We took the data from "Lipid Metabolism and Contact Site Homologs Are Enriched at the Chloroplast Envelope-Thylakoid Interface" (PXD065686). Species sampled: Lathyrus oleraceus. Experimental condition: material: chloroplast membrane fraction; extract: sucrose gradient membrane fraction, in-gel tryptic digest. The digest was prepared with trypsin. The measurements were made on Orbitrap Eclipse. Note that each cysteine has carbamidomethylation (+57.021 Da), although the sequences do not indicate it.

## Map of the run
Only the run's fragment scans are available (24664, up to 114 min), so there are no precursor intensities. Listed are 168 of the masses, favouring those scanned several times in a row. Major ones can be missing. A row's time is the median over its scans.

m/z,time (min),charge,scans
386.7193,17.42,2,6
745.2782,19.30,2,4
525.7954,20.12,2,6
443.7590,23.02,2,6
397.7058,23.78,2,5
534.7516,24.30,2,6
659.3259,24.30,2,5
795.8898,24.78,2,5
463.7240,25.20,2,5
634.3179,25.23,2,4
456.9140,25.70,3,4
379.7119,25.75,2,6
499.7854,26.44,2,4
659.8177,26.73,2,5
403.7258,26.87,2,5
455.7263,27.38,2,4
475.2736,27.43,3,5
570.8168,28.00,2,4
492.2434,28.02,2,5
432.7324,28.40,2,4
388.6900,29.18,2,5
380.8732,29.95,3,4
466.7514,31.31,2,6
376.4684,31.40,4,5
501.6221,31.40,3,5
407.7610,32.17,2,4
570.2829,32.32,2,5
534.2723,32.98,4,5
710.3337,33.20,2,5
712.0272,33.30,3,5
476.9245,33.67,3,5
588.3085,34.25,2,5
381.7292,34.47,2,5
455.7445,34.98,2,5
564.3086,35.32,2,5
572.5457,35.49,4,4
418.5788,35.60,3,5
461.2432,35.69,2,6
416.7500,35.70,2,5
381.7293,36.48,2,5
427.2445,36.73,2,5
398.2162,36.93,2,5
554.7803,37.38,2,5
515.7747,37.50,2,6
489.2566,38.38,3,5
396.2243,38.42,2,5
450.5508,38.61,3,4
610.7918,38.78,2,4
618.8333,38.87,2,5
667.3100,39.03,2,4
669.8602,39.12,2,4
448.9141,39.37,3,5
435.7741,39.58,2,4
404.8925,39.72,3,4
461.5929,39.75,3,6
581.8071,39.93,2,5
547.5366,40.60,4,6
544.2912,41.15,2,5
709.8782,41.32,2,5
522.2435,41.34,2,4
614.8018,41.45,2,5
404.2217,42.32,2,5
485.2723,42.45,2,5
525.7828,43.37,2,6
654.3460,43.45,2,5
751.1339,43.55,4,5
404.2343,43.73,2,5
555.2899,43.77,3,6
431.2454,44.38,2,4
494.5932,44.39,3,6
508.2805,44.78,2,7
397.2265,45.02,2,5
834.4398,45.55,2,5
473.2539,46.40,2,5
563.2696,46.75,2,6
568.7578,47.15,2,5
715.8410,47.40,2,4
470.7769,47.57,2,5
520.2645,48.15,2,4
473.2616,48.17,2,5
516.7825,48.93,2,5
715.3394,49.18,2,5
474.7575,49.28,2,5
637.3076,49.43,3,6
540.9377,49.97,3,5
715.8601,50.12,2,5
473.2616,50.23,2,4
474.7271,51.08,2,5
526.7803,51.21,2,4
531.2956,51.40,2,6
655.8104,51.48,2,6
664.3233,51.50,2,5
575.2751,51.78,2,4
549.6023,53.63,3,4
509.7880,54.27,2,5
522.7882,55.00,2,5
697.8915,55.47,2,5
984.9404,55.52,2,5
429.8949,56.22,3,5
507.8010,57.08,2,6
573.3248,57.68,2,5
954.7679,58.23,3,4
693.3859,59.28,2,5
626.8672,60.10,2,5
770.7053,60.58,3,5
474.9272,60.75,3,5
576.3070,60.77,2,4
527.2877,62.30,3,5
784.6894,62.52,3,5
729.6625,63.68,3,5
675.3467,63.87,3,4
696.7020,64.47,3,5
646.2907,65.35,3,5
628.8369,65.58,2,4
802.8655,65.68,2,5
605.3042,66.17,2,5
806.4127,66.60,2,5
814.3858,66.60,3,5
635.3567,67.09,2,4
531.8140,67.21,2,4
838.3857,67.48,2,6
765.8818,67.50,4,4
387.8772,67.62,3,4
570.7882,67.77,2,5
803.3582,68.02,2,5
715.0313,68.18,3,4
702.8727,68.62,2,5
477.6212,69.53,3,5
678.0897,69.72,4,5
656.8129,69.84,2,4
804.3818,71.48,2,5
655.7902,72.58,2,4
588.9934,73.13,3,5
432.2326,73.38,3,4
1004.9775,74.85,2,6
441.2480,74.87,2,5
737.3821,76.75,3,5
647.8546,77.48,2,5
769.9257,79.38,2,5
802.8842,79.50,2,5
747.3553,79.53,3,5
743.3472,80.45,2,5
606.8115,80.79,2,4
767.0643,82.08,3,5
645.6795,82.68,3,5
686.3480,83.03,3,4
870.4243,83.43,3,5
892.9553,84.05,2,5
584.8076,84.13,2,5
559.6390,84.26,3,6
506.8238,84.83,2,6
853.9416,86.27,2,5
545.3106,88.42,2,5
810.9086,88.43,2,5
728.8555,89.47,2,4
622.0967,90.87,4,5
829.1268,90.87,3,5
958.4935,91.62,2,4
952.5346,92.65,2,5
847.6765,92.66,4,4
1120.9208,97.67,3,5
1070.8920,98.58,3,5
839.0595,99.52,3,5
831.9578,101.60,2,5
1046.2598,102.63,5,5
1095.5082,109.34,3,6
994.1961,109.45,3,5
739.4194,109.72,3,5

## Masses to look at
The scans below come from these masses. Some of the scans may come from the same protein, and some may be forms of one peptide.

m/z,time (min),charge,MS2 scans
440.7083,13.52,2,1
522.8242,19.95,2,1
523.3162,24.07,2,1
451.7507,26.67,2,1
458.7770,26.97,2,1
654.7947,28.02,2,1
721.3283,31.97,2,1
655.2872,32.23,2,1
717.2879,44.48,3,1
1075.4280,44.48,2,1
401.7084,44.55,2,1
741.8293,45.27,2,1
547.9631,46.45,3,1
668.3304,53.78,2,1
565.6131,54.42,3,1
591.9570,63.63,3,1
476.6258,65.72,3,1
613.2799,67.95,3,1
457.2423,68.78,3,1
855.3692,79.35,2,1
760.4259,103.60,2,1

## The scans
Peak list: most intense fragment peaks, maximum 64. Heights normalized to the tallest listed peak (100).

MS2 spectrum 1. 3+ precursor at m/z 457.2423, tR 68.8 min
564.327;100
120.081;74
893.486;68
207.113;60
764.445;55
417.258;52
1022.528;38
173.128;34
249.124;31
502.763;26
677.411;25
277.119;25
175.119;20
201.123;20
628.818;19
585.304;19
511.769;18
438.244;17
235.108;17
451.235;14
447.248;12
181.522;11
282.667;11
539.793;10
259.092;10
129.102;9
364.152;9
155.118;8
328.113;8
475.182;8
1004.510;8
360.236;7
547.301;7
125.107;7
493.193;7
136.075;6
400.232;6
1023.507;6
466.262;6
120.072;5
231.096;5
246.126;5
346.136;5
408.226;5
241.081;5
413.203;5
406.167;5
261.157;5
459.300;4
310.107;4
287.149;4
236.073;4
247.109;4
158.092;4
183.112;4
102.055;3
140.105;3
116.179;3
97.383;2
Plausible peptides:
- LSFEESIFGGKR (99%)
Protein: Uncharacterized protein (KIW84_010786, A0A9D4YN09)
Peak identities: y5 (564.327) | F immonium (120.081) | y8 (893.486) | int SF-CO (207.113) | y7 (764.445) | y4 (417.258) | y9 (1022.528) | a2 (173.128) | int FE-CO (249.124) | y9-H2O²⁺ (502.763) | y6 (677.411) | int FE (277.119) | y1 (175.119) | b2 (201.123) | y11²⁺ (628.818) | y10²⁺ (585.304) | y9²⁺ (511.769) | y8-H2O²⁺ (438.244) | int SF (235.108) | precursor-H2O³⁺ (451.235) | y8²⁺ (447.248) | y5²⁺ (282.667) | int EE (259.092) | int SFE (364.152) | y9-H2O (1004.510) | y3 (360.236) | y5-NH3 (547.301) | int SFEE (493.193) | y4-NH3 (400.232) | int EE-H2O (241.081) | y1-NH3 (158.092) | b2-H2O (183.112) | E immonium (102.055)

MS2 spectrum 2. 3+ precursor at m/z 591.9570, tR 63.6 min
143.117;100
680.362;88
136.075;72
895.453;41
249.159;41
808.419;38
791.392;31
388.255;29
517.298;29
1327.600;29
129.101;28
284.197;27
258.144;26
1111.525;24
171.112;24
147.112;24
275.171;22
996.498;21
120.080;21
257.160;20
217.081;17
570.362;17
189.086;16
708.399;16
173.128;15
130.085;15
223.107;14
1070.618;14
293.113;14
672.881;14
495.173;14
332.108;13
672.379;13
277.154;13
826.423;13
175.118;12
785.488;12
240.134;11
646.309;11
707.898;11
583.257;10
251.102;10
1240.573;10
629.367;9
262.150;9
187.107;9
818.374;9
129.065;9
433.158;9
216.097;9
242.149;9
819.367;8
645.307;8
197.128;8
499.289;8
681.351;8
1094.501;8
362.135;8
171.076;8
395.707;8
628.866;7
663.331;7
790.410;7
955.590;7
Plausible peptides:
- GILYSEDTSQYELQK (99%)
Protein: Protein DETOXIFICATION (KIW84_074202, A0A9D4ZY97)
Peak identities: a2 (143.117) | y5 (680.362) | Y immonium (136.075) | y7 (895.453) | int LY-CO (249.159) | y6 (808.419) | y6-NH3 (791.392) | y3 (388.255) | y4 (517.298) | y11 (1327.600) | y1-H2O (129.101) | b3 (284.197) | y2-NH3 (258.144) | y9 (1111.525) | b2 (171.112) | y1 (147.112) | y2 (275.171) | y8 (996.498) | y2-H2O (257.160) | int SE (217.081) | int TS (189.086) | y1-NH3 (130.085) | int YS-CO (223.107) | int YE (293.113) | int YSED (495.173) | int SED (332.108) | int LY (277.154) | int YS (251.102) | y10 (1240.573) | int SEDT (433.158) | int SQ (216.097) | int LQ (242.149) | y4-H2O (499.289) | b10 (1094.501) | int TS-H2O (171.076) | y6-H2O²⁺ (395.707) | b6 (663.331) | y6-H2O (790.410)

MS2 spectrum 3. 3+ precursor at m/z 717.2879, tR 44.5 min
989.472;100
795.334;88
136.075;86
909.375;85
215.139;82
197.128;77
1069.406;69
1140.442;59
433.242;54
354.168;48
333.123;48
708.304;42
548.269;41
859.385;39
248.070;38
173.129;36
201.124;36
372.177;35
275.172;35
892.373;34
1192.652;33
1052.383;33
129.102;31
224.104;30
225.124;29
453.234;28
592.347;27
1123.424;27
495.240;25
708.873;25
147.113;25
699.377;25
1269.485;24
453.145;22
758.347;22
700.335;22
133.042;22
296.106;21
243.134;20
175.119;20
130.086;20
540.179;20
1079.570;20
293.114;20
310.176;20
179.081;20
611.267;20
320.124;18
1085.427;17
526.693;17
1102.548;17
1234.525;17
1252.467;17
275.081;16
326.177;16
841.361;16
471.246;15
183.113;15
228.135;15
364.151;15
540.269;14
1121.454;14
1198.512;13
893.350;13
Plausible peptides:
- EIEVSCYEACNSCDGTGAK (99%)
Protein: Uncharacterized protein (KIW84_010786, A0A9D4YN09)
Peak identities: y8 (795.334) | Y immonium (136.075) | y9 (909.375) | a2 (215.139) | y10 (1069.406) | y11 (1140.442) | y5 (433.242) | b3-H2O (354.168) | y7 (708.304) | y6 (548.269) | int SC (248.070) | y2-NH3 (201.124) | b3 (372.177) | y3 (275.172) | y10-NH3 (1052.383) | y1-H2O (129.102) | b2-H2O (225.124) | b4-H2O (453.234) | y11-NH3 (1123.424) | y1 (147.113) | y12 (1269.485) | int CYE (453.145) | C(cam) immonium (133.042) | b2 (243.134) | y1-NH3 (130.086) | int SCYE (540.179) | int YE (293.114) | y10-NH3²⁺ (526.693) | y12-NH3 (1252.467) | int CN (275.081) | b4 (471.246) | int YEA (364.151) | b5-H2O (540.269)

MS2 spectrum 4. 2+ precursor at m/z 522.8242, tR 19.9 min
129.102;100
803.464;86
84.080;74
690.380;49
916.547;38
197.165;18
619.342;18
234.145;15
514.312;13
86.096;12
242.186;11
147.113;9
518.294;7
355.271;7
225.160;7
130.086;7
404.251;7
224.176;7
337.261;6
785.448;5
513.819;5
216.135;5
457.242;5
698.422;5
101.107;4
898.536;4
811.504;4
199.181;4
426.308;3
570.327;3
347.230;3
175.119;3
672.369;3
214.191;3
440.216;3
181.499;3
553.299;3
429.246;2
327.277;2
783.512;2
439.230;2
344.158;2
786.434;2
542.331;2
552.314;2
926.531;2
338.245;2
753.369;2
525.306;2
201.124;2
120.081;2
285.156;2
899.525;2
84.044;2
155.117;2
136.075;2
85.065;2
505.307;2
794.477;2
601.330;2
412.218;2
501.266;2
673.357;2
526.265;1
Plausible peptides:
- KLIATNGLSK (99%)
Protein: Sodium-dependent phosphate transport protein 1 (KIW84_054562, A0A9D5AK93)
Peak identities: y1-H2O (129.102) | y8 (803.464) | K-NH3 immonium (84.080) | y7 (690.380) | y9 (916.547) | y6 (619.342) | y2 (234.145) | precursor-NH3²⁺ (514.312) | L/I immonium (86.096) | b2 (242.186) | y1 (147.113) | y5 (518.294) | b3 (355.271) | b2-NH3 (225.160) | y1-NH3 (130.086) | y4 (404.251) | b2-H2O (224.176) | b3-H2O (337.261) | y8-H2O (785.448) | precursor-H2O²⁺ (513.819) | y2-H2O (216.135) | b7 (698.422) | a1 (101.107) | b9 (898.536) | b8 (811.504) | b4 (426.308) | y3 (347.230) | y7-H2O (672.369) | a2 (214.191) | a3 (327.277) | a8 (783.512) | int ATNG (344.158) | y8-NH3 (786.434) | b3-NH3 (338.245) | int LS (201.124) | int NGL (285.156) | y9-NH3 (899.525) | b8-NH3 (794.477) | y6-H2O (601.330) | y5-NH3 (501.266) | y7-NH3 (673.357)

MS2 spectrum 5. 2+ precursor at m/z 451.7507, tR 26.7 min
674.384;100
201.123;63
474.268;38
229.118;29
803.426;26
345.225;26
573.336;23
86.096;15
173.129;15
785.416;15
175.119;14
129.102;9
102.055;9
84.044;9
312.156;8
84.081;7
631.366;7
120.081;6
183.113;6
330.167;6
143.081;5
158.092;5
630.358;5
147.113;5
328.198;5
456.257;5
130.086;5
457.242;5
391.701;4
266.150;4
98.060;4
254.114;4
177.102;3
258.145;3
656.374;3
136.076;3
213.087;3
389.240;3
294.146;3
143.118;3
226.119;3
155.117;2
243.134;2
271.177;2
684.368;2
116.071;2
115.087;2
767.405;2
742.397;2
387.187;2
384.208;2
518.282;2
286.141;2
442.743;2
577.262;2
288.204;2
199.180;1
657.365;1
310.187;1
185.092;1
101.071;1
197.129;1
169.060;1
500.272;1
Plausible peptides:
- VETVEGLR (99%)
Protein: Uncharacterized protein (KIW84_010786, A0A9D4YN09)
Peak identities: y6 (674.384) | a2 (201.123) | y4 (474.268) | b2 (229.118) | y7 (803.426) | y3 (345.225) | y5 (573.336) | L/I immonium (86.096) | y7-H2O (785.416) | y1 (175.119) | E immonium (102.055) | E-H2O immonium (84.044) | b3-H2O (312.156) | b3 (330.167) | y1-NH3 (158.092) | y3-NH3 (328.198) | y4-H2O (456.257) | y4-NH3 (457.242) | y6-H2O (656.374) | y2-NH3 (271.177) | int TVEG (387.187) | int VEG (286.141) | precursor-H2O²⁺ (442.743) | y2 (288.204)

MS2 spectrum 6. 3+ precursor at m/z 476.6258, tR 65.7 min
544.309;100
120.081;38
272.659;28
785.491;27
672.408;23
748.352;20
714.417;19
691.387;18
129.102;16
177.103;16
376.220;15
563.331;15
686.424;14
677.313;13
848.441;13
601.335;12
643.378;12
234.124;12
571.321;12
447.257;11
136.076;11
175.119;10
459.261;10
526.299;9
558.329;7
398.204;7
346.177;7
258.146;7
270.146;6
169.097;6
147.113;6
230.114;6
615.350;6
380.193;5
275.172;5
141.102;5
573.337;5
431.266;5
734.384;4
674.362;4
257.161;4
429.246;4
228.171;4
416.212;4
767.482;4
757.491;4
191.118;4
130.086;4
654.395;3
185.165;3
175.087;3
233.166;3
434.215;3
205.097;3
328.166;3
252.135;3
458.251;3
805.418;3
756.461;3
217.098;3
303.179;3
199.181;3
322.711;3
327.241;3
Plausible peptides:
- VKVPTFLVPATQK (99%)
Protein: 3-isopropylmalate dehydratase large subunit (KIW84_063459, A0A9D4W7R0)
Peak identities: y5 (544.309) | F immonium (120.081) | y5²⁺ (272.659) | b7 (785.491) | b6 (672.408) | y1-H2O (129.102) | y3 (376.220) | y6 (643.378) | y4 (447.257) | int PTFL (459.261) | y5-H2O (526.299) | int PTFLV (558.329) | int PATQ (398.204) | int PTF (346.177) | y2-NH3 (258.146) | int PAT (270.146) | int PA (169.097) | y1 (147.113) | int TQ (230.114) | y2 (275.172) | int PA-CO (141.102) | y2-H2O (257.161) | y4-H2O (429.246) | b2 (228.171) | b7-H2O (767.482) | y1-NH3 (130.086) | b6-H2O (654.395) | int PTF-H2O (328.166) | int PAT-H2O (252.135) | y7 (756.461) | b3 (327.241)

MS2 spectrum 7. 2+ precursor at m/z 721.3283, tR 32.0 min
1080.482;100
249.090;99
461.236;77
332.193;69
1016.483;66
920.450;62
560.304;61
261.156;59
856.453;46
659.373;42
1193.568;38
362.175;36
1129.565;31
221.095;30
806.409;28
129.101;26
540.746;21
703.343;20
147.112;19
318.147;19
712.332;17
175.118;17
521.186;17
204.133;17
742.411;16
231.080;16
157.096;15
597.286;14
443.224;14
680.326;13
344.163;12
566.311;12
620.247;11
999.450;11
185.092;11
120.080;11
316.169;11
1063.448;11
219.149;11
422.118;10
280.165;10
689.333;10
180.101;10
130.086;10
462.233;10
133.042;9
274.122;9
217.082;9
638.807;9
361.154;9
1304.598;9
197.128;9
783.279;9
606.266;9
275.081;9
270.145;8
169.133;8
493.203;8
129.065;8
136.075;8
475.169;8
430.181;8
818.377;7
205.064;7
Plausible peptides:
- M[+15.9949]TLCNM[+15.9949]VVEAGGK (99%)
Protein: 3-isopropylmalate dehydratase large subunit (KIW84_063459, A0A9D4W7R0)
Peak identities: y10 (1080.482) | b2 (249.090) | y5 (461.236) | y4 (332.193) | y10-CH4SO (1016.483) | y9 (920.450) | y6 (560.304) | y3 (261.156) | y9-CH4SO (856.453) | y7 (659.373) | y11 (1193.568) | b3 (362.175) | y11-CH4SO (1129.565) | a2 (221.095) | y8 (806.409) | y1-H2O (129.101) | y10²⁺ (540.746) | y1 (147.112) | int CNM[+15.9949]V (521.186) | y2 (204.133) | y8-CH4SO (742.411) | b2-H2O (231.080) | y11²⁺ (597.286) | y5-H2O (443.224) | b3-H2O (344.163) | b2-CH4SO (185.092) | y10-NH3 (1063.448) | int CNM[+15.9949] (422.118) | precursor-CH4SO²⁺ (689.333) | y1-NH3 (130.086) | C(cam) immonium (133.042) | int LC (274.122) | y12-H2O²⁺ (638.807) | int NM[+15.9949]V (361.154) | b6 (783.279) | int CN (275.081) | int AG (129.065)

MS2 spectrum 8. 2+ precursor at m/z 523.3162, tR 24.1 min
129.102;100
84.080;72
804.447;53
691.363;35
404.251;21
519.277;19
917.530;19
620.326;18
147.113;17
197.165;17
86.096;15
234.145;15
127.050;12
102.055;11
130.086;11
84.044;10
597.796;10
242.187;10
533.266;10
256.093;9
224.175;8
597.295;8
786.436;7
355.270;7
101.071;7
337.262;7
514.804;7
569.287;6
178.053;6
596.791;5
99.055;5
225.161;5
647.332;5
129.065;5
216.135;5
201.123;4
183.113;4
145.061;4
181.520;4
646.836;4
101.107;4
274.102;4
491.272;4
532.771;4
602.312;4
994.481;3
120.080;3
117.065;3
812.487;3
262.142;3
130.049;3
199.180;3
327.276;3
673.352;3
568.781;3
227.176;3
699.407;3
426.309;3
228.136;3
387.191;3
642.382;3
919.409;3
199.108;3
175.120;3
Relative to scan 4, the neutral mass is about 0.98 Da heavier. Recurring here: that scan's b2, b3, b4, y1, y2 and y4. Moved by the same mass: scan 4's b7 to 699.407, b8 to 812.487, y5 to 519.277, y6 to 620.326, y7 to 691.363.
Plausible peptides:
- KLIATN[+0.9840]GLSK (99%)
Protein: Sodium-dependent phosphate transport protein 1 (KIW84_054562, A0A9D5AK93)
Peak identities: y1-H2O (129.102) | K-NH3 immonium (84.080) | y8 (804.447) | y7 (691.363) | y4 (404.251) | y5 (519.277) | y9 (917.530) | y6 (620.326) | y1 (147.113) | L/I immonium (86.096) | y2 (234.145) | y1-NH3 (130.086) | b2 (242.187) | int TN[+0.9840]G-H2O (256.093) | b2-H2O (224.175) | y8-H2O (786.436) | b3 (355.270) | b3-H2O (337.262) | precursor-NH3²⁺ (514.804) | b2-NH3 (225.161) | y2-H2O (216.135) | int LS (201.123) | int LS-H2O (183.113) | a1 (101.107) | int TN[+0.9840]G (274.102) | y6-H2O (602.312) | b8 (812.487) | int LI-CO (199.180) | a3 (327.276) | y7-H2O (673.352) | int LI (227.176) | b7 (699.407) | b4 (426.309) | b6 (642.382)

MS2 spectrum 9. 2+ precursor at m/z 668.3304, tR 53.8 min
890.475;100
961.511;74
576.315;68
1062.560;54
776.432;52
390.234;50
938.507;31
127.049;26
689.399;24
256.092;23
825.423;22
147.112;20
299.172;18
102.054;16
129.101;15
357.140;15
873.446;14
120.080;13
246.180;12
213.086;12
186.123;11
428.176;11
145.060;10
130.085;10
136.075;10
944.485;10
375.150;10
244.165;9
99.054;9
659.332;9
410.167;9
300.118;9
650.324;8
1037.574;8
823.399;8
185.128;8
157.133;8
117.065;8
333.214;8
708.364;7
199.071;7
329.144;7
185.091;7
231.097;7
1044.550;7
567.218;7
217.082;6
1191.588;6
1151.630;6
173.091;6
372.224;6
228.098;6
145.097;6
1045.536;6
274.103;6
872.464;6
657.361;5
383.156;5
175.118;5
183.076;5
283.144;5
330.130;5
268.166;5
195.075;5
Plausible peptides:
- GSETANSLWGSVK (99%)
Protein: Uncharacterized protein (KIW84_010786, A0A9D4YN09)
Peak identities: y8 (890.475) | y9 (961.511) | y5 (576.315) | y10 (1062.560) | y7 (776.432) | y4 (390.234) | b2-H2O (127.049) | y6 (689.399) | b3-H2O (256.092) | y1 (147.112) | E immonium (102.054) | y1-H2O (129.101) | b4-H2O (357.140) | y8-NH3 (873.446) | y2 (246.180) | int ET-H2O (213.086) | b5-H2O (428.176) | b2 (145.060) | y1-NH3 (130.085) | y9-NH3 (944.485) | b4 (375.150) | precursor-H2O²⁺ (659.332) | a2 (117.065) | y3 (333.214) | int SE-H2O (199.071) | int ET (231.097) | y10-H2O (1044.550) | int SE (217.082) | y11 (1191.588) | int TA (173.091) | y4-H2O (372.224) | int TA-CO (145.097) | y10-NH3 (1045.536) | b3 (274.103) | y8-H2O (872.464)

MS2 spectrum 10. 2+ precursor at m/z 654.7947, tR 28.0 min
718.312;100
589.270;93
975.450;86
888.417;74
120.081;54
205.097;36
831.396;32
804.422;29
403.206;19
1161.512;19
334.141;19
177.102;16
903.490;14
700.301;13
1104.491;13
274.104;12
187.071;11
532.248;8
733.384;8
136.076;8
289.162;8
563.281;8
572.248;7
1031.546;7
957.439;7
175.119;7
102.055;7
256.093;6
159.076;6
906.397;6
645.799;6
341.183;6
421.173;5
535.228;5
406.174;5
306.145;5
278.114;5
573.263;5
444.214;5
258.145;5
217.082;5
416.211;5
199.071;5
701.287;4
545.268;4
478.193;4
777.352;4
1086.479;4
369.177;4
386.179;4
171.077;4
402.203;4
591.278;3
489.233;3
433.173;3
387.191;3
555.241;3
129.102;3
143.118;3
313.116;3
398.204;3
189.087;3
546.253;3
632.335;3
Plausible peptides:
- FGESGLEGENGGR (99%)
Protein: Uncharacterized protein (KIW84_010786, A0A9D4YN09)
Peak identities: y7 (718.312) | y6 (589.270) | y10 (975.450) | y9 (888.417) | F immonium (120.081) | b2 (205.097) | y8 (831.396) | y4 (403.206) | y12 (1161.512) | b3 (334.141) | a2 (177.102) | y7-H2O (700.301) | y11 (1104.491) | int GES (274.104) | int GE (187.071) | y5 (532.248) | y3 (289.162) | a6 (563.281) | y6-NH3 (572.248) | y10-H2O (957.439) | y1 (175.119) | E immonium (102.055) | int GES-H2O (256.093) | int GE-CO (159.076) | b4 (421.173) | a3 (306.145) | b6-H2O (573.263) | int SGL (258.145) | int ES (217.082) | int ES-H2O (199.071) | y7-NH3 (701.287) | b5 (478.193) | y11-H2O (1086.479) | y4-NH3 (386.179) | b6 (591.278) | int ES-CO (189.087)

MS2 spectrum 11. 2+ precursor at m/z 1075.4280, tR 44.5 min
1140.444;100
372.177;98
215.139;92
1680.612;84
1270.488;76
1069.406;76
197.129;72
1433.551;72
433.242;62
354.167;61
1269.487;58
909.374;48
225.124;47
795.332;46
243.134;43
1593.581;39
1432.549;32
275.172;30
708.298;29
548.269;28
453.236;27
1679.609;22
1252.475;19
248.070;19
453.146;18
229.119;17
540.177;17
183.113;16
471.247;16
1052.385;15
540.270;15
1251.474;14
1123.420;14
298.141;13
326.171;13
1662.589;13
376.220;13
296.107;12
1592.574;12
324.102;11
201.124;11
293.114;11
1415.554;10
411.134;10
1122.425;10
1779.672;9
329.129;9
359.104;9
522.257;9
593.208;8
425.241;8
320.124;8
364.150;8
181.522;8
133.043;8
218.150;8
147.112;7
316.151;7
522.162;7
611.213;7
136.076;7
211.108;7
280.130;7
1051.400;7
The same neutral mass as scan 3, at another charge and at about the same time. Recurring here: scan 3's y5, y6, y7, y8, y9, y10, y11 and y12.
Plausible peptides:
- EIEVSCYEACNSCDGTGAK (99%)
Protein: Uncharacterized protein (KIW84_010786, A0A9D4YN09)
Peak identities: y11 (1140.444) | b3 (372.177) | a2 (215.139) | y12 M+1 (1270.488) | y10 (1069.406) | y5 (433.242) | b3-H2O (354.167) | y12 (1269.487) | y9 (909.374) | b2-H2O (225.124) | y8 (795.332) | b2 (243.134) | y13 (1432.549) | y3 (275.172) | y7 (708.298) | y6 (548.269) | b4-H2O (453.236) | y15 (1679.609) | y12-H2O M+1 (1252.475) | int SC (248.070) | int CYE (453.146) | int EV (229.119) | int SCYE (540.177) | b4 (471.247) | y10-NH3 (1052.385) | b5-H2O (540.270) | y12-H2O (1251.474) | y11-NH3 (1123.420) | int EVS-H2O (298.141) | y15-NH3 (1662.589) | y4 (376.220) | int CY-CO (296.107) | y14 (1592.574) | int CY (324.102) | y2-NH3 (201.124) | int YE (293.114) | int SCY (411.134) | y11-H2O (1122.425) | int YEA (364.150) | C(cam) immonium (133.043) | y2 (218.150) | y1 (147.112) | int EVS (316.151) | Y immonium (136.076) | int EV-H2O (211.108) | y10-H2O (1051.400)

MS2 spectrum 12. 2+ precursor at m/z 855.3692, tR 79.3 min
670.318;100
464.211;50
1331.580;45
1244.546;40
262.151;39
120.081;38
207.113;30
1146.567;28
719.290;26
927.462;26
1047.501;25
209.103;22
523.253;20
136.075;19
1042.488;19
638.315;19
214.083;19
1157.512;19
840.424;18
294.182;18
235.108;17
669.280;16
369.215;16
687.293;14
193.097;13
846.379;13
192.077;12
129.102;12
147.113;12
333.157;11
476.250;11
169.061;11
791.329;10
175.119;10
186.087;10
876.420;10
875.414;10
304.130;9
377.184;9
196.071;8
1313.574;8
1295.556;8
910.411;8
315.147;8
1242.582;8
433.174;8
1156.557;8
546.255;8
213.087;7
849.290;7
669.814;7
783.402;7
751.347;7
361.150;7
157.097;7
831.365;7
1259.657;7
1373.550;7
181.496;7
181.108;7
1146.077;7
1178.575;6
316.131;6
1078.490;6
Plausible peptides:
- GSSFSSDDSGIFNDFK (99%)
Protein: Uncharacterized protein (KIW84_010786, A0A9D4YN09)
Peak identities: y5 (670.318) | y12 (1331.580) | y11 (1244.546) | F immonium (120.081) | y8 (927.462) | y4 (523.253) | y9 (1042.488) | b3-H2O (214.083) | y10 (1157.512) | y7 (840.424) | y2 (294.182) | y1-H2O (129.102) | y1 (147.113) | y12-H2O (1313.574) | y6 (783.402) | b4-H2O (361.150)

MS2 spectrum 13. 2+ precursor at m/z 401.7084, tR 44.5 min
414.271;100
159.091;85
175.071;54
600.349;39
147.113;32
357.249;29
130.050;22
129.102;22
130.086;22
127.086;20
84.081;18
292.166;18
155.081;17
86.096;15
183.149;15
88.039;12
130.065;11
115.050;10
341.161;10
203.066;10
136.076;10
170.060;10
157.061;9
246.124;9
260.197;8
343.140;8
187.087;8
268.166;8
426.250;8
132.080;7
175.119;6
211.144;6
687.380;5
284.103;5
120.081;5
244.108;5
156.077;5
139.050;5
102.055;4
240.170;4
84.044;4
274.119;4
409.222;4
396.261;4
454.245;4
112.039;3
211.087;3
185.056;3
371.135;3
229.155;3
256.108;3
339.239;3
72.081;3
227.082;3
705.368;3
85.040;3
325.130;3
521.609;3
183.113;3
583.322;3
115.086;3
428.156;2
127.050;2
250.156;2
Plausible peptides:
- DSWGPLK (99%)
Protein: Protein DETOXIFICATION (KIW84_074202, A0A9D4ZY97)
Peak identities: y4 (414.271) | W immonium (159.091) | a2 (175.071) | y5 (600.349) | y1 (147.113) | y3 (357.249) | y1-H2O (129.102) | y1-NH3 (130.086) | int GP-CO (127.086) | K-NH3 immonium (84.081) | y5-NH3²⁺ (292.166) | int GP (155.081) | L/I immonium (86.096) | int PL-CO (183.149) | a1 (88.039) | int WGP (341.161) | b2 (203.066) | int SW-CO (246.124) | y2 (260.197) | int GPL (268.166) | int PL (211.144) | y6 (687.380) | int WG (244.108) | int SW (274.119) | y4-H2O (396.261) | int WGPL (454.245) | b2-H2O (185.056) | b3-H2O (371.135) | int SW-H2O (256.108) | y3-H2O (339.239) | y5-NH3 (583.322) | b4-H2O (428.156)

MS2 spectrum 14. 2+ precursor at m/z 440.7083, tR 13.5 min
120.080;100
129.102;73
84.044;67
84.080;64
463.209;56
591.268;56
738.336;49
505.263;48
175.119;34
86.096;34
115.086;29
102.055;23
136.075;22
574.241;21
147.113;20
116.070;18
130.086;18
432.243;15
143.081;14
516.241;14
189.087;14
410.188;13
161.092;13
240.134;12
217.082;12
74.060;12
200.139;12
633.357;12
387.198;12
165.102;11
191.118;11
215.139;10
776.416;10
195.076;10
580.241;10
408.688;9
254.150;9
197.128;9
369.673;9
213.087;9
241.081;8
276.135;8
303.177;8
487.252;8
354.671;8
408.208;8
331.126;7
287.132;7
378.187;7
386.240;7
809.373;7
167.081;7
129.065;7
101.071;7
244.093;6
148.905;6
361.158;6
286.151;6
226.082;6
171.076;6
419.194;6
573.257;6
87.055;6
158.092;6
Plausible peptides:
- AAFQCQR (99%)
Protein: Mitochondrial outer membrane protein porin 6 (KIW84_040419, A0A9D5AQ20)
Peak identities: F immonium (120.080) | Q-NH3 immonium (84.044) | y3 (463.209) | y4 (591.268) | y5 (738.336) | y1 (175.119) | a2 (115.086) | y4-NH3 (574.241) | b2 (143.081) | y5²⁺ (369.673) | y2 (303.177) | y6 (809.373) | Q immonium (101.071) | y5-NH3²⁺ (361.158) | y2-NH3 (286.151) | y4-H2O (573.257) | y1-NH3 (158.092)

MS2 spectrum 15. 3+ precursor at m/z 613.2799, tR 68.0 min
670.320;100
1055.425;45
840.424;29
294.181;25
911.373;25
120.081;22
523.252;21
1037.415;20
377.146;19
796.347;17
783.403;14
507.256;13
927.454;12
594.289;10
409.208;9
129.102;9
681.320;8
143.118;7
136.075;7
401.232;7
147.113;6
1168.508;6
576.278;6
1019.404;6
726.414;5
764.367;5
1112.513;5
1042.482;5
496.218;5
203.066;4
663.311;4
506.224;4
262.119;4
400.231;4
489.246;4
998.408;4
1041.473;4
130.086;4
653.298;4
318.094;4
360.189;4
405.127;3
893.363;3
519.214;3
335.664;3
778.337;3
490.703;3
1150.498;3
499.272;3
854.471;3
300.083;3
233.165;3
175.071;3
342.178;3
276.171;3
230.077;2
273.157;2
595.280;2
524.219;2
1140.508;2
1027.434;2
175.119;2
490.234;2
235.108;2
Compared with scan 12, the neutral mass is about 128.09 Da heavier. Recurring here: scan 12's y1, y2, y4, y5, y6, y7, y8 and y9.
Plausible peptides:
- KGSSFSSDDSGIFNDFK (99%)
Protein: Uncharacterized protein (KIW84_010786, A0A9D4YN09)
Peak identities: y5 (670.320) | b11 (1055.425) | y7 (840.424) | y2 (294.181) | b9 (911.373) | F immonium (120.081) | y4 (523.252) | b11-H2O (1037.415) | int FND (377.146) | b8 (796.347) | y6 (783.403) | b5 (507.256) | y8 (927.454) | b6 (594.289) | y3 (409.208) | y1-H2O (129.102) | b7 (681.320) | y1 (147.113) | b12 (1168.508) | b6-H2O (576.278) | y9 (1042.482) | int SD (203.066) | b7-H2O (663.311) | y4-NH3 (506.224) | int FN (262.119) | b5-H2O (489.246) | b10 (998.408) | y1-NH3 (130.086) | y5-NH3 (653.298) | int SDD (318.094) | b4 (360.189) | int SSDD (405.127) | b9-H2O (893.363) | b11-H2O²⁺ (519.214) | y5²⁺ (335.664) | b8-H2O (778.337) | b10-H2O²⁺ (490.703) | b12-H2O (1150.498) | int SDD-H2O (300.083) | int SS (175.071) | b4-H2O (342.178) | y2-H2O (276.171) | int ND (230.077) | b3 (273.157) | a11 (1027.434) | b5-NH3 (490.234) | int SF (235.108)

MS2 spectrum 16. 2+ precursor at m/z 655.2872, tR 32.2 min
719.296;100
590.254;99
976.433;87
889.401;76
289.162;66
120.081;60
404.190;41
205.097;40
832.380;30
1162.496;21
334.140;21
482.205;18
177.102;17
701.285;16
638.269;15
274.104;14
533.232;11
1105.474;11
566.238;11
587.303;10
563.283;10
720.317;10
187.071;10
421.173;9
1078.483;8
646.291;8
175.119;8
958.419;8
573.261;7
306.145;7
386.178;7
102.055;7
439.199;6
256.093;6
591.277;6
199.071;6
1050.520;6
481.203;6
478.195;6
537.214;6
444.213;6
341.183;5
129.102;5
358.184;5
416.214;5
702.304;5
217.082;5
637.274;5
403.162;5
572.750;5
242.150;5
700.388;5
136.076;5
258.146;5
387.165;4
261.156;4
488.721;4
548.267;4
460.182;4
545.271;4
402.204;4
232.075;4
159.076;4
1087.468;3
Relative to scan 10, the neutral mass is about 0.98 Da heavier. Shared peaks include scan 10's b2, b3, b4, b5, b6, y1 and y3. Shifted by that mass: scan 10's y4 to 404.190, y5 to 533.232, y6 to 590.254, y7 to 719.296, y8 to 832.380.
Plausible peptides:
- FGESGLEGEN[+0.9840]GGR (99%)
Protein: Uncharacterized protein (KIW84_010786, A0A9D4YN09)
Peak identities: y7 (719.296) | y6 (590.254) | y10 (976.433) | y9 (889.401) | y3 (289.162) | F immonium (120.081) | y4 (404.190) | b2 (205.097) | y8 (832.380) | y12 (1162.496) | b3 (334.140) | a2 (177.102) | y7-H2O (701.285) | int GES (274.104) | y5 (533.232) | y11 (1105.474) | a6 (563.283) | b7 (720.317) | int GE (187.071) | b4 (421.173) | y1 (175.119) | y10-H2O (958.419) | a3 (306.145) | y4-H2O (386.178) | E immonium (102.055) | int GES-H2O (256.093) | b6 (591.277) | int ES-H2O (199.071) | b5 (478.195) | b7-H2O (702.304) | int ES (217.082) | b4-H2O (403.162) | y12-H2O²⁺ (572.750) | int SGL (258.146) | y4-NH3 (387.165) | y10²⁺ (488.721) | b5-H2O (460.182) | int GE-CO (159.076) | y11-H2O (1087.468)

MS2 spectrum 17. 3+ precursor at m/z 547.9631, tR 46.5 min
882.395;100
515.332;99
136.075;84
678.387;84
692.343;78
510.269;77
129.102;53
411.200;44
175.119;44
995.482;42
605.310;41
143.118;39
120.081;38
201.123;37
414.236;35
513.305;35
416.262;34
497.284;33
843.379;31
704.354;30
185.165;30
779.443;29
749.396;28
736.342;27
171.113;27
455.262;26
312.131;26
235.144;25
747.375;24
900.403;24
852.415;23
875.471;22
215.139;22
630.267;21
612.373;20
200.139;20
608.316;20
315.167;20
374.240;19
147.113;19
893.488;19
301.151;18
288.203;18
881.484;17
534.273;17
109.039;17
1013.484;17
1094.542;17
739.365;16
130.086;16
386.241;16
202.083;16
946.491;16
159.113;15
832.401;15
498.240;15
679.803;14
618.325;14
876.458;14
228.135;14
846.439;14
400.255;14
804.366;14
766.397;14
Plausible peptides:
- SSHVVPAANTYVQIR (99%)
Protein: a variant or close relative of Protein DETOXIFICATION (KIW84_074202, A0A9D4ZY97)
Peak identities: y4 (515.332) | Y immonium (136.075) | b5 (510.269) | b4 (411.200) | y1 (175.119) | y3 (416.262) | y6 (779.443) | b8 (749.396) | b3 (312.131) | y7-H2O (875.471) | y7 (893.488) | y2 (288.203) | y7-NH3 (876.458)

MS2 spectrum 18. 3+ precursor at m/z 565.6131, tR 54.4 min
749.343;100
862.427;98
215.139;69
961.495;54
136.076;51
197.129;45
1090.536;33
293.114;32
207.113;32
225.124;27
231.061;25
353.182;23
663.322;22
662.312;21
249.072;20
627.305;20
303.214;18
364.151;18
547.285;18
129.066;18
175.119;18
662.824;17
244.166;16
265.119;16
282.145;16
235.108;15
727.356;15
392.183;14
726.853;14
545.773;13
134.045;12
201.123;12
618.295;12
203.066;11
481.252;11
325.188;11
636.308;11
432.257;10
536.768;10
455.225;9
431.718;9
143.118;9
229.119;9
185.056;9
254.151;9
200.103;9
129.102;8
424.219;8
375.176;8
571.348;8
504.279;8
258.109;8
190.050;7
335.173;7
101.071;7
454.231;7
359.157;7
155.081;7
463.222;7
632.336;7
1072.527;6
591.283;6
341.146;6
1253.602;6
Plausible peptides:
- EIGAAYEVLSDDEKR (99%)
Protein: Uncharacterized protein (KIW84_010786, A0A9D4YN09)
Peak identities: y6 (749.343) | y7 (862.427) | a2 (215.139) | y8 (961.495) | Y immonium (136.076) | y9 (1090.536) | int YE (293.114) | int AY-CO (207.113) | b2-H2O (225.124) | int DD (231.061) | b4-H2O (353.182) | y11²⁺ M+1 (663.322) | y5 (662.312) | y10²⁺ (627.305) | y2 (303.214) | int AYE (364.151) | y4 (547.285) | int GA (129.066) | y1 (175.119) | y11²⁺ (662.824) | int YE-CO (265.119) | b3-H2O (282.145) | int AY (235.108) | y13²⁺ M+1 (727.356) | int YEV (392.183) | y13²⁺ (726.853) | y9²⁺ (545.773) | int LS (201.123) | y10-H2O²⁺ (618.295) | int SD (203.066) | y8²⁺ (481.252) | y3 (432.257) | y9-H2O²⁺ (536.768) | y7²⁺ (431.718) | int EV (229.119) | int SD-H2O (185.056) | int GAA (200.103) | b5-H2O (424.219) | y6²⁺ (375.176) | int GA-CO (101.071) | int AYEV (463.222) | y9-H2O (1072.527) | y10 (1253.602)

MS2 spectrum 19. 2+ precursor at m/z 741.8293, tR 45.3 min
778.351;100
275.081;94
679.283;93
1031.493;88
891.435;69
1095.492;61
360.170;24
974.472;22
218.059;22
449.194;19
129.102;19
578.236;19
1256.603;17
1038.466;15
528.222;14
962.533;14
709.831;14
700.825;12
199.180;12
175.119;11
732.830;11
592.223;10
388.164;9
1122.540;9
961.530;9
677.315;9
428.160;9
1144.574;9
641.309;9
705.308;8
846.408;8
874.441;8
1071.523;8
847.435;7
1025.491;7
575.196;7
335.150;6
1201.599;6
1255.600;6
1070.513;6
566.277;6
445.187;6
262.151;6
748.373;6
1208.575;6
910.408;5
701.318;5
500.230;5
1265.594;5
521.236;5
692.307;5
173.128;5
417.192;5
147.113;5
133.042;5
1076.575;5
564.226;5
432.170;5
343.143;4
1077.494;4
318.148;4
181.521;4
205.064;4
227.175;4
Plausible peptides:
- CGGLGM[+15.9949]IVTENCR (99%)
Protein: Uncharacterized protein (KIW84_010786, A0A9D4YN09)
Peak identities: y6 (778.351) | b3 (275.081) | y5 (679.283) | y9-CH4SO (1031.493) | y7 (891.435) | y9 (1095.492) | a4 (360.170) | y8-CH4SO (974.472) | b2 (218.059) | y3 (449.194) | y4 (578.236) | y8 (1038.466) | b6-CH4SO (528.222) | precursor-CH4SO²⁺ (709.831) | y1 (175.119) | precursor-H2O²⁺ (732.830) | b6 (592.223) | b4 (388.164) | a7 (677.315) | y10-CH4SO (1144.574) | b7-CH4SO (641.309) | b7 (705.308) | y2 (335.150) | y11-CH4SO (1201.599) | b5 (445.187) | y10 (1208.575) | y11 (1265.594) | a5 (417.192) | a1 (133.042) | a6 (564.226) | y3-NH3 (432.170) | int LGM[+15.9949] (318.148) | int GM[+15.9949] (205.064)

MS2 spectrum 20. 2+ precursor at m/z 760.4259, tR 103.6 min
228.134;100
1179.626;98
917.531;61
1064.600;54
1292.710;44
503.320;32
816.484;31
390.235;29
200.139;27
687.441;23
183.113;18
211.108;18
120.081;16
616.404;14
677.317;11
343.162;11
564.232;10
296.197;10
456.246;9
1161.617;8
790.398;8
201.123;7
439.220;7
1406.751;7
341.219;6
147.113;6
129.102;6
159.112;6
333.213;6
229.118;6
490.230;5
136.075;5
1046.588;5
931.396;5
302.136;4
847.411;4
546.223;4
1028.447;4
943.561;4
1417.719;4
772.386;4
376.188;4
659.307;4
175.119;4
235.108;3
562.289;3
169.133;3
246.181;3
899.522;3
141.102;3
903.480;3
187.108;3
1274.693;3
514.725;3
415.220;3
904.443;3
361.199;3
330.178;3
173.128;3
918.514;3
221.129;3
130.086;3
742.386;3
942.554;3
Plausible peptides:
- INIDFTEAILGSVK (99%)
Protein: Uncharacterized protein (KIW84_010786, A0A9D4YN09)
Peak identities: b2 (228.134) | y11 (1179.626) | y9 (917.531) | y10 (1064.600) | y12 (1292.710) | y5 (503.320) | y8 (816.484) | y4 (390.235) | a2 (200.139) | y7 (687.441) | b2-NH3 (211.108) | F immonium (120.081) | y6 (616.404) | int NID (343.162) | b4 (456.246) | y11-H2O (1161.617) | int ID-CO (201.123) | b4-NH3 (439.220) | y13 (1406.751) | b3 (341.219) | y1 (147.113) | y1-H2O (129.102) | int SV-CO (159.112) | y3 (333.213) | int ID (229.118) | int NIDF (490.230) | y10-H2O (1046.588) | int TEA (302.136) | int IDF (376.188) | y2 (246.181) | y9-H2O (899.522) | int SV (187.108) | y12-H2O (1274.693) | int TEAI (415.220) | b8 (904.443) | y1-NH3 (130.086)

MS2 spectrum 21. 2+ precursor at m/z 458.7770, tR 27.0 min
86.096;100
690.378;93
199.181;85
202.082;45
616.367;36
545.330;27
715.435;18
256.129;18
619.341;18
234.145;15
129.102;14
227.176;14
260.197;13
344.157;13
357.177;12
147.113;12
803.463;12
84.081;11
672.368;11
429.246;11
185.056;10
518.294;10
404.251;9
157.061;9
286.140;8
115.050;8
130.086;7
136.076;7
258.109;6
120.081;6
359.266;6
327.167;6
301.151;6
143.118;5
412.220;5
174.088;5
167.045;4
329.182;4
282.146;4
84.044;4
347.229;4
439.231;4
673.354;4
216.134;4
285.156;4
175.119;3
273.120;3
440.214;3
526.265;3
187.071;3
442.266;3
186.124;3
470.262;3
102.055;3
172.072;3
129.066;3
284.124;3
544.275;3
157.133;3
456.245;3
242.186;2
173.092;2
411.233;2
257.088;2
Compared with scan 4, this peptide measures about 128.09 Da lighter. Recurring here: that scan's y1, y2, y3, y4, y5, y6, y7 and y8. Moved by the same mass: scan 4's b3 to 227.176 (b2 here).
Plausible peptides:
- LIATNGLSK (99%)
Protein: Sodium-dependent phosphate transport protein 1 (KIW84_054562, A0A9D5AK93)
Peak identities: L/I immonium (86.096) | y7 (690.378) | a2 (199.181) | y6 (619.341) | y2 (234.145) | y1-H2O (129.102) | b2 (227.176) | int ATNG (344.157) | y1 (147.113) | y8 (803.463) | K-NH3 immonium (84.081) | y7-H2O (672.368) | y5 (518.294) | y4 (404.251) | y1-NH3 (130.086) | y3 (347.229) | y7-NH3 (673.354) | y2-H2O (216.134) | int NGL (285.156) | int TNG (273.120) | int NG (172.072) | int AT (173.092)
Probably co-isolated: SNVAGEVLK [z=2] - b2 (202.082) | y2 (260.197) | b3 (301.151) | y3 (359.266) | y5 (545.330) | y6 (616.367) | y7 (715.435)

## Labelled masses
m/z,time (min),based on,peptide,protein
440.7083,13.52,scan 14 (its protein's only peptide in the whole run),AAFQCQR,Mitochondrial outer membrane protein porin 6 (A0A9D5AQ20) (rests on one peptide)
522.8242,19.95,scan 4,KLIATNGLSK,Sodium-dependent phosphate transport protein 1 (A0A9D5AK93)
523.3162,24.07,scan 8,KLIATN[+0.9840]GLSK,Sodium-dependent phosphate transport protein 1 (A0A9D5AK93)
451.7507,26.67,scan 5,VETVEGLR,Uncharacterized protein (A0A9D4YN09)
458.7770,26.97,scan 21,LIATNGLSK,Sodium-dependent phosphate transport protein 1 (A0A9D5AK93)
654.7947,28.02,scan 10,FGESGLEGENGGR,Uncharacterized protein (A0A9D4YN09)
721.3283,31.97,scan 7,M[+15.9949]TLCNM[+15.9949]VVEAGGK,3-isopropylmalate dehydratase large subunit (A0A9D4W7R0)
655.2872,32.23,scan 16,FGESGLEGEN[+0.9840]GGR,Uncharacterized protein (A0A9D4YN09)
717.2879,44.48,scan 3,EIEVSCYEACNSCDGTGAK,Uncharacterized protein (A0A9D4YN09)
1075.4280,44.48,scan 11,EIEVSCYEACNSCDGTGAK,Uncharacterized protein (A0A9D4YN09)
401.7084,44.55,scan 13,DSWGPLK,Protein DETOXIFICATION (A0A9D4ZY97)
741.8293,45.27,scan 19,CGGLGM[+15.9949]IVTENCR,Uncharacterized protein (A0A9D4YN09)
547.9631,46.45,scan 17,SSHVVPAANTYVQIR,a variant or close relative of Protein DETOXIFICATION (A0A9D4ZY97)
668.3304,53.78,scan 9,GSETANSLWGSVK,Uncharacterized protein (A0A9D4YN09)
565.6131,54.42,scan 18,EIGAAYEVLSDDEKR,Uncharacterized protein (A0A9D4YN09)
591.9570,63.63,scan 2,GILYSEDTSQYELQK,Protein DETOXIFICATION (A0A9D4ZY97)
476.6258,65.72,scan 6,VKVPTFLVPATQK,3-isopropylmalate dehydratase large subunit (A0A9D4W7R0)
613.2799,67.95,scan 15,KGSSFSSDDSGIFNDFK,Uncharacterized protein (A0A9D4YN09)
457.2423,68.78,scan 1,LSFEESIFGGKR,Uncharacterized protein (A0A9D4YN09)
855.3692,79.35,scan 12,GSSFSSDDSGIFNDFK,Uncharacterized protein (A0A9D4YN09)
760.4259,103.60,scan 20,INIDFTEAILGSVK,Uncharacterized protein (A0A9D4YN09)

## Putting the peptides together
- Scans 1, 3, 5, 9, 10, 11, 12, 15, 16, 18, 19 and 20: 10 peptides of Uncharacterized protein (KIW84_010786, A0A9D4YN09). These scans cover residues 118-132, 138-150, 198-228, 265-277, 346-359, 361-368, 432-448 and 460-472 of its 531 residues.
- Scans 2, 13 and 17: 3 peptides of Protein DETOXIFICATION (KIW84_074202, A0A9D4ZY97) or of its close relatives.
- Scans 4, 8 and 21: 2 peptides of Sodium-dependent phosphate transport protein 1 (KIW84_054562, A0A9D5AK93). These scans cover residues 295-304 of its 510 residues.
- Scans 6 and 7: 2 peptides of 3-isopropylmalate dehydratase large subunit (KIW84_063459, A0A9D4W7R0). These scans cover residues 288-300 and 398-410 of its 509 residues.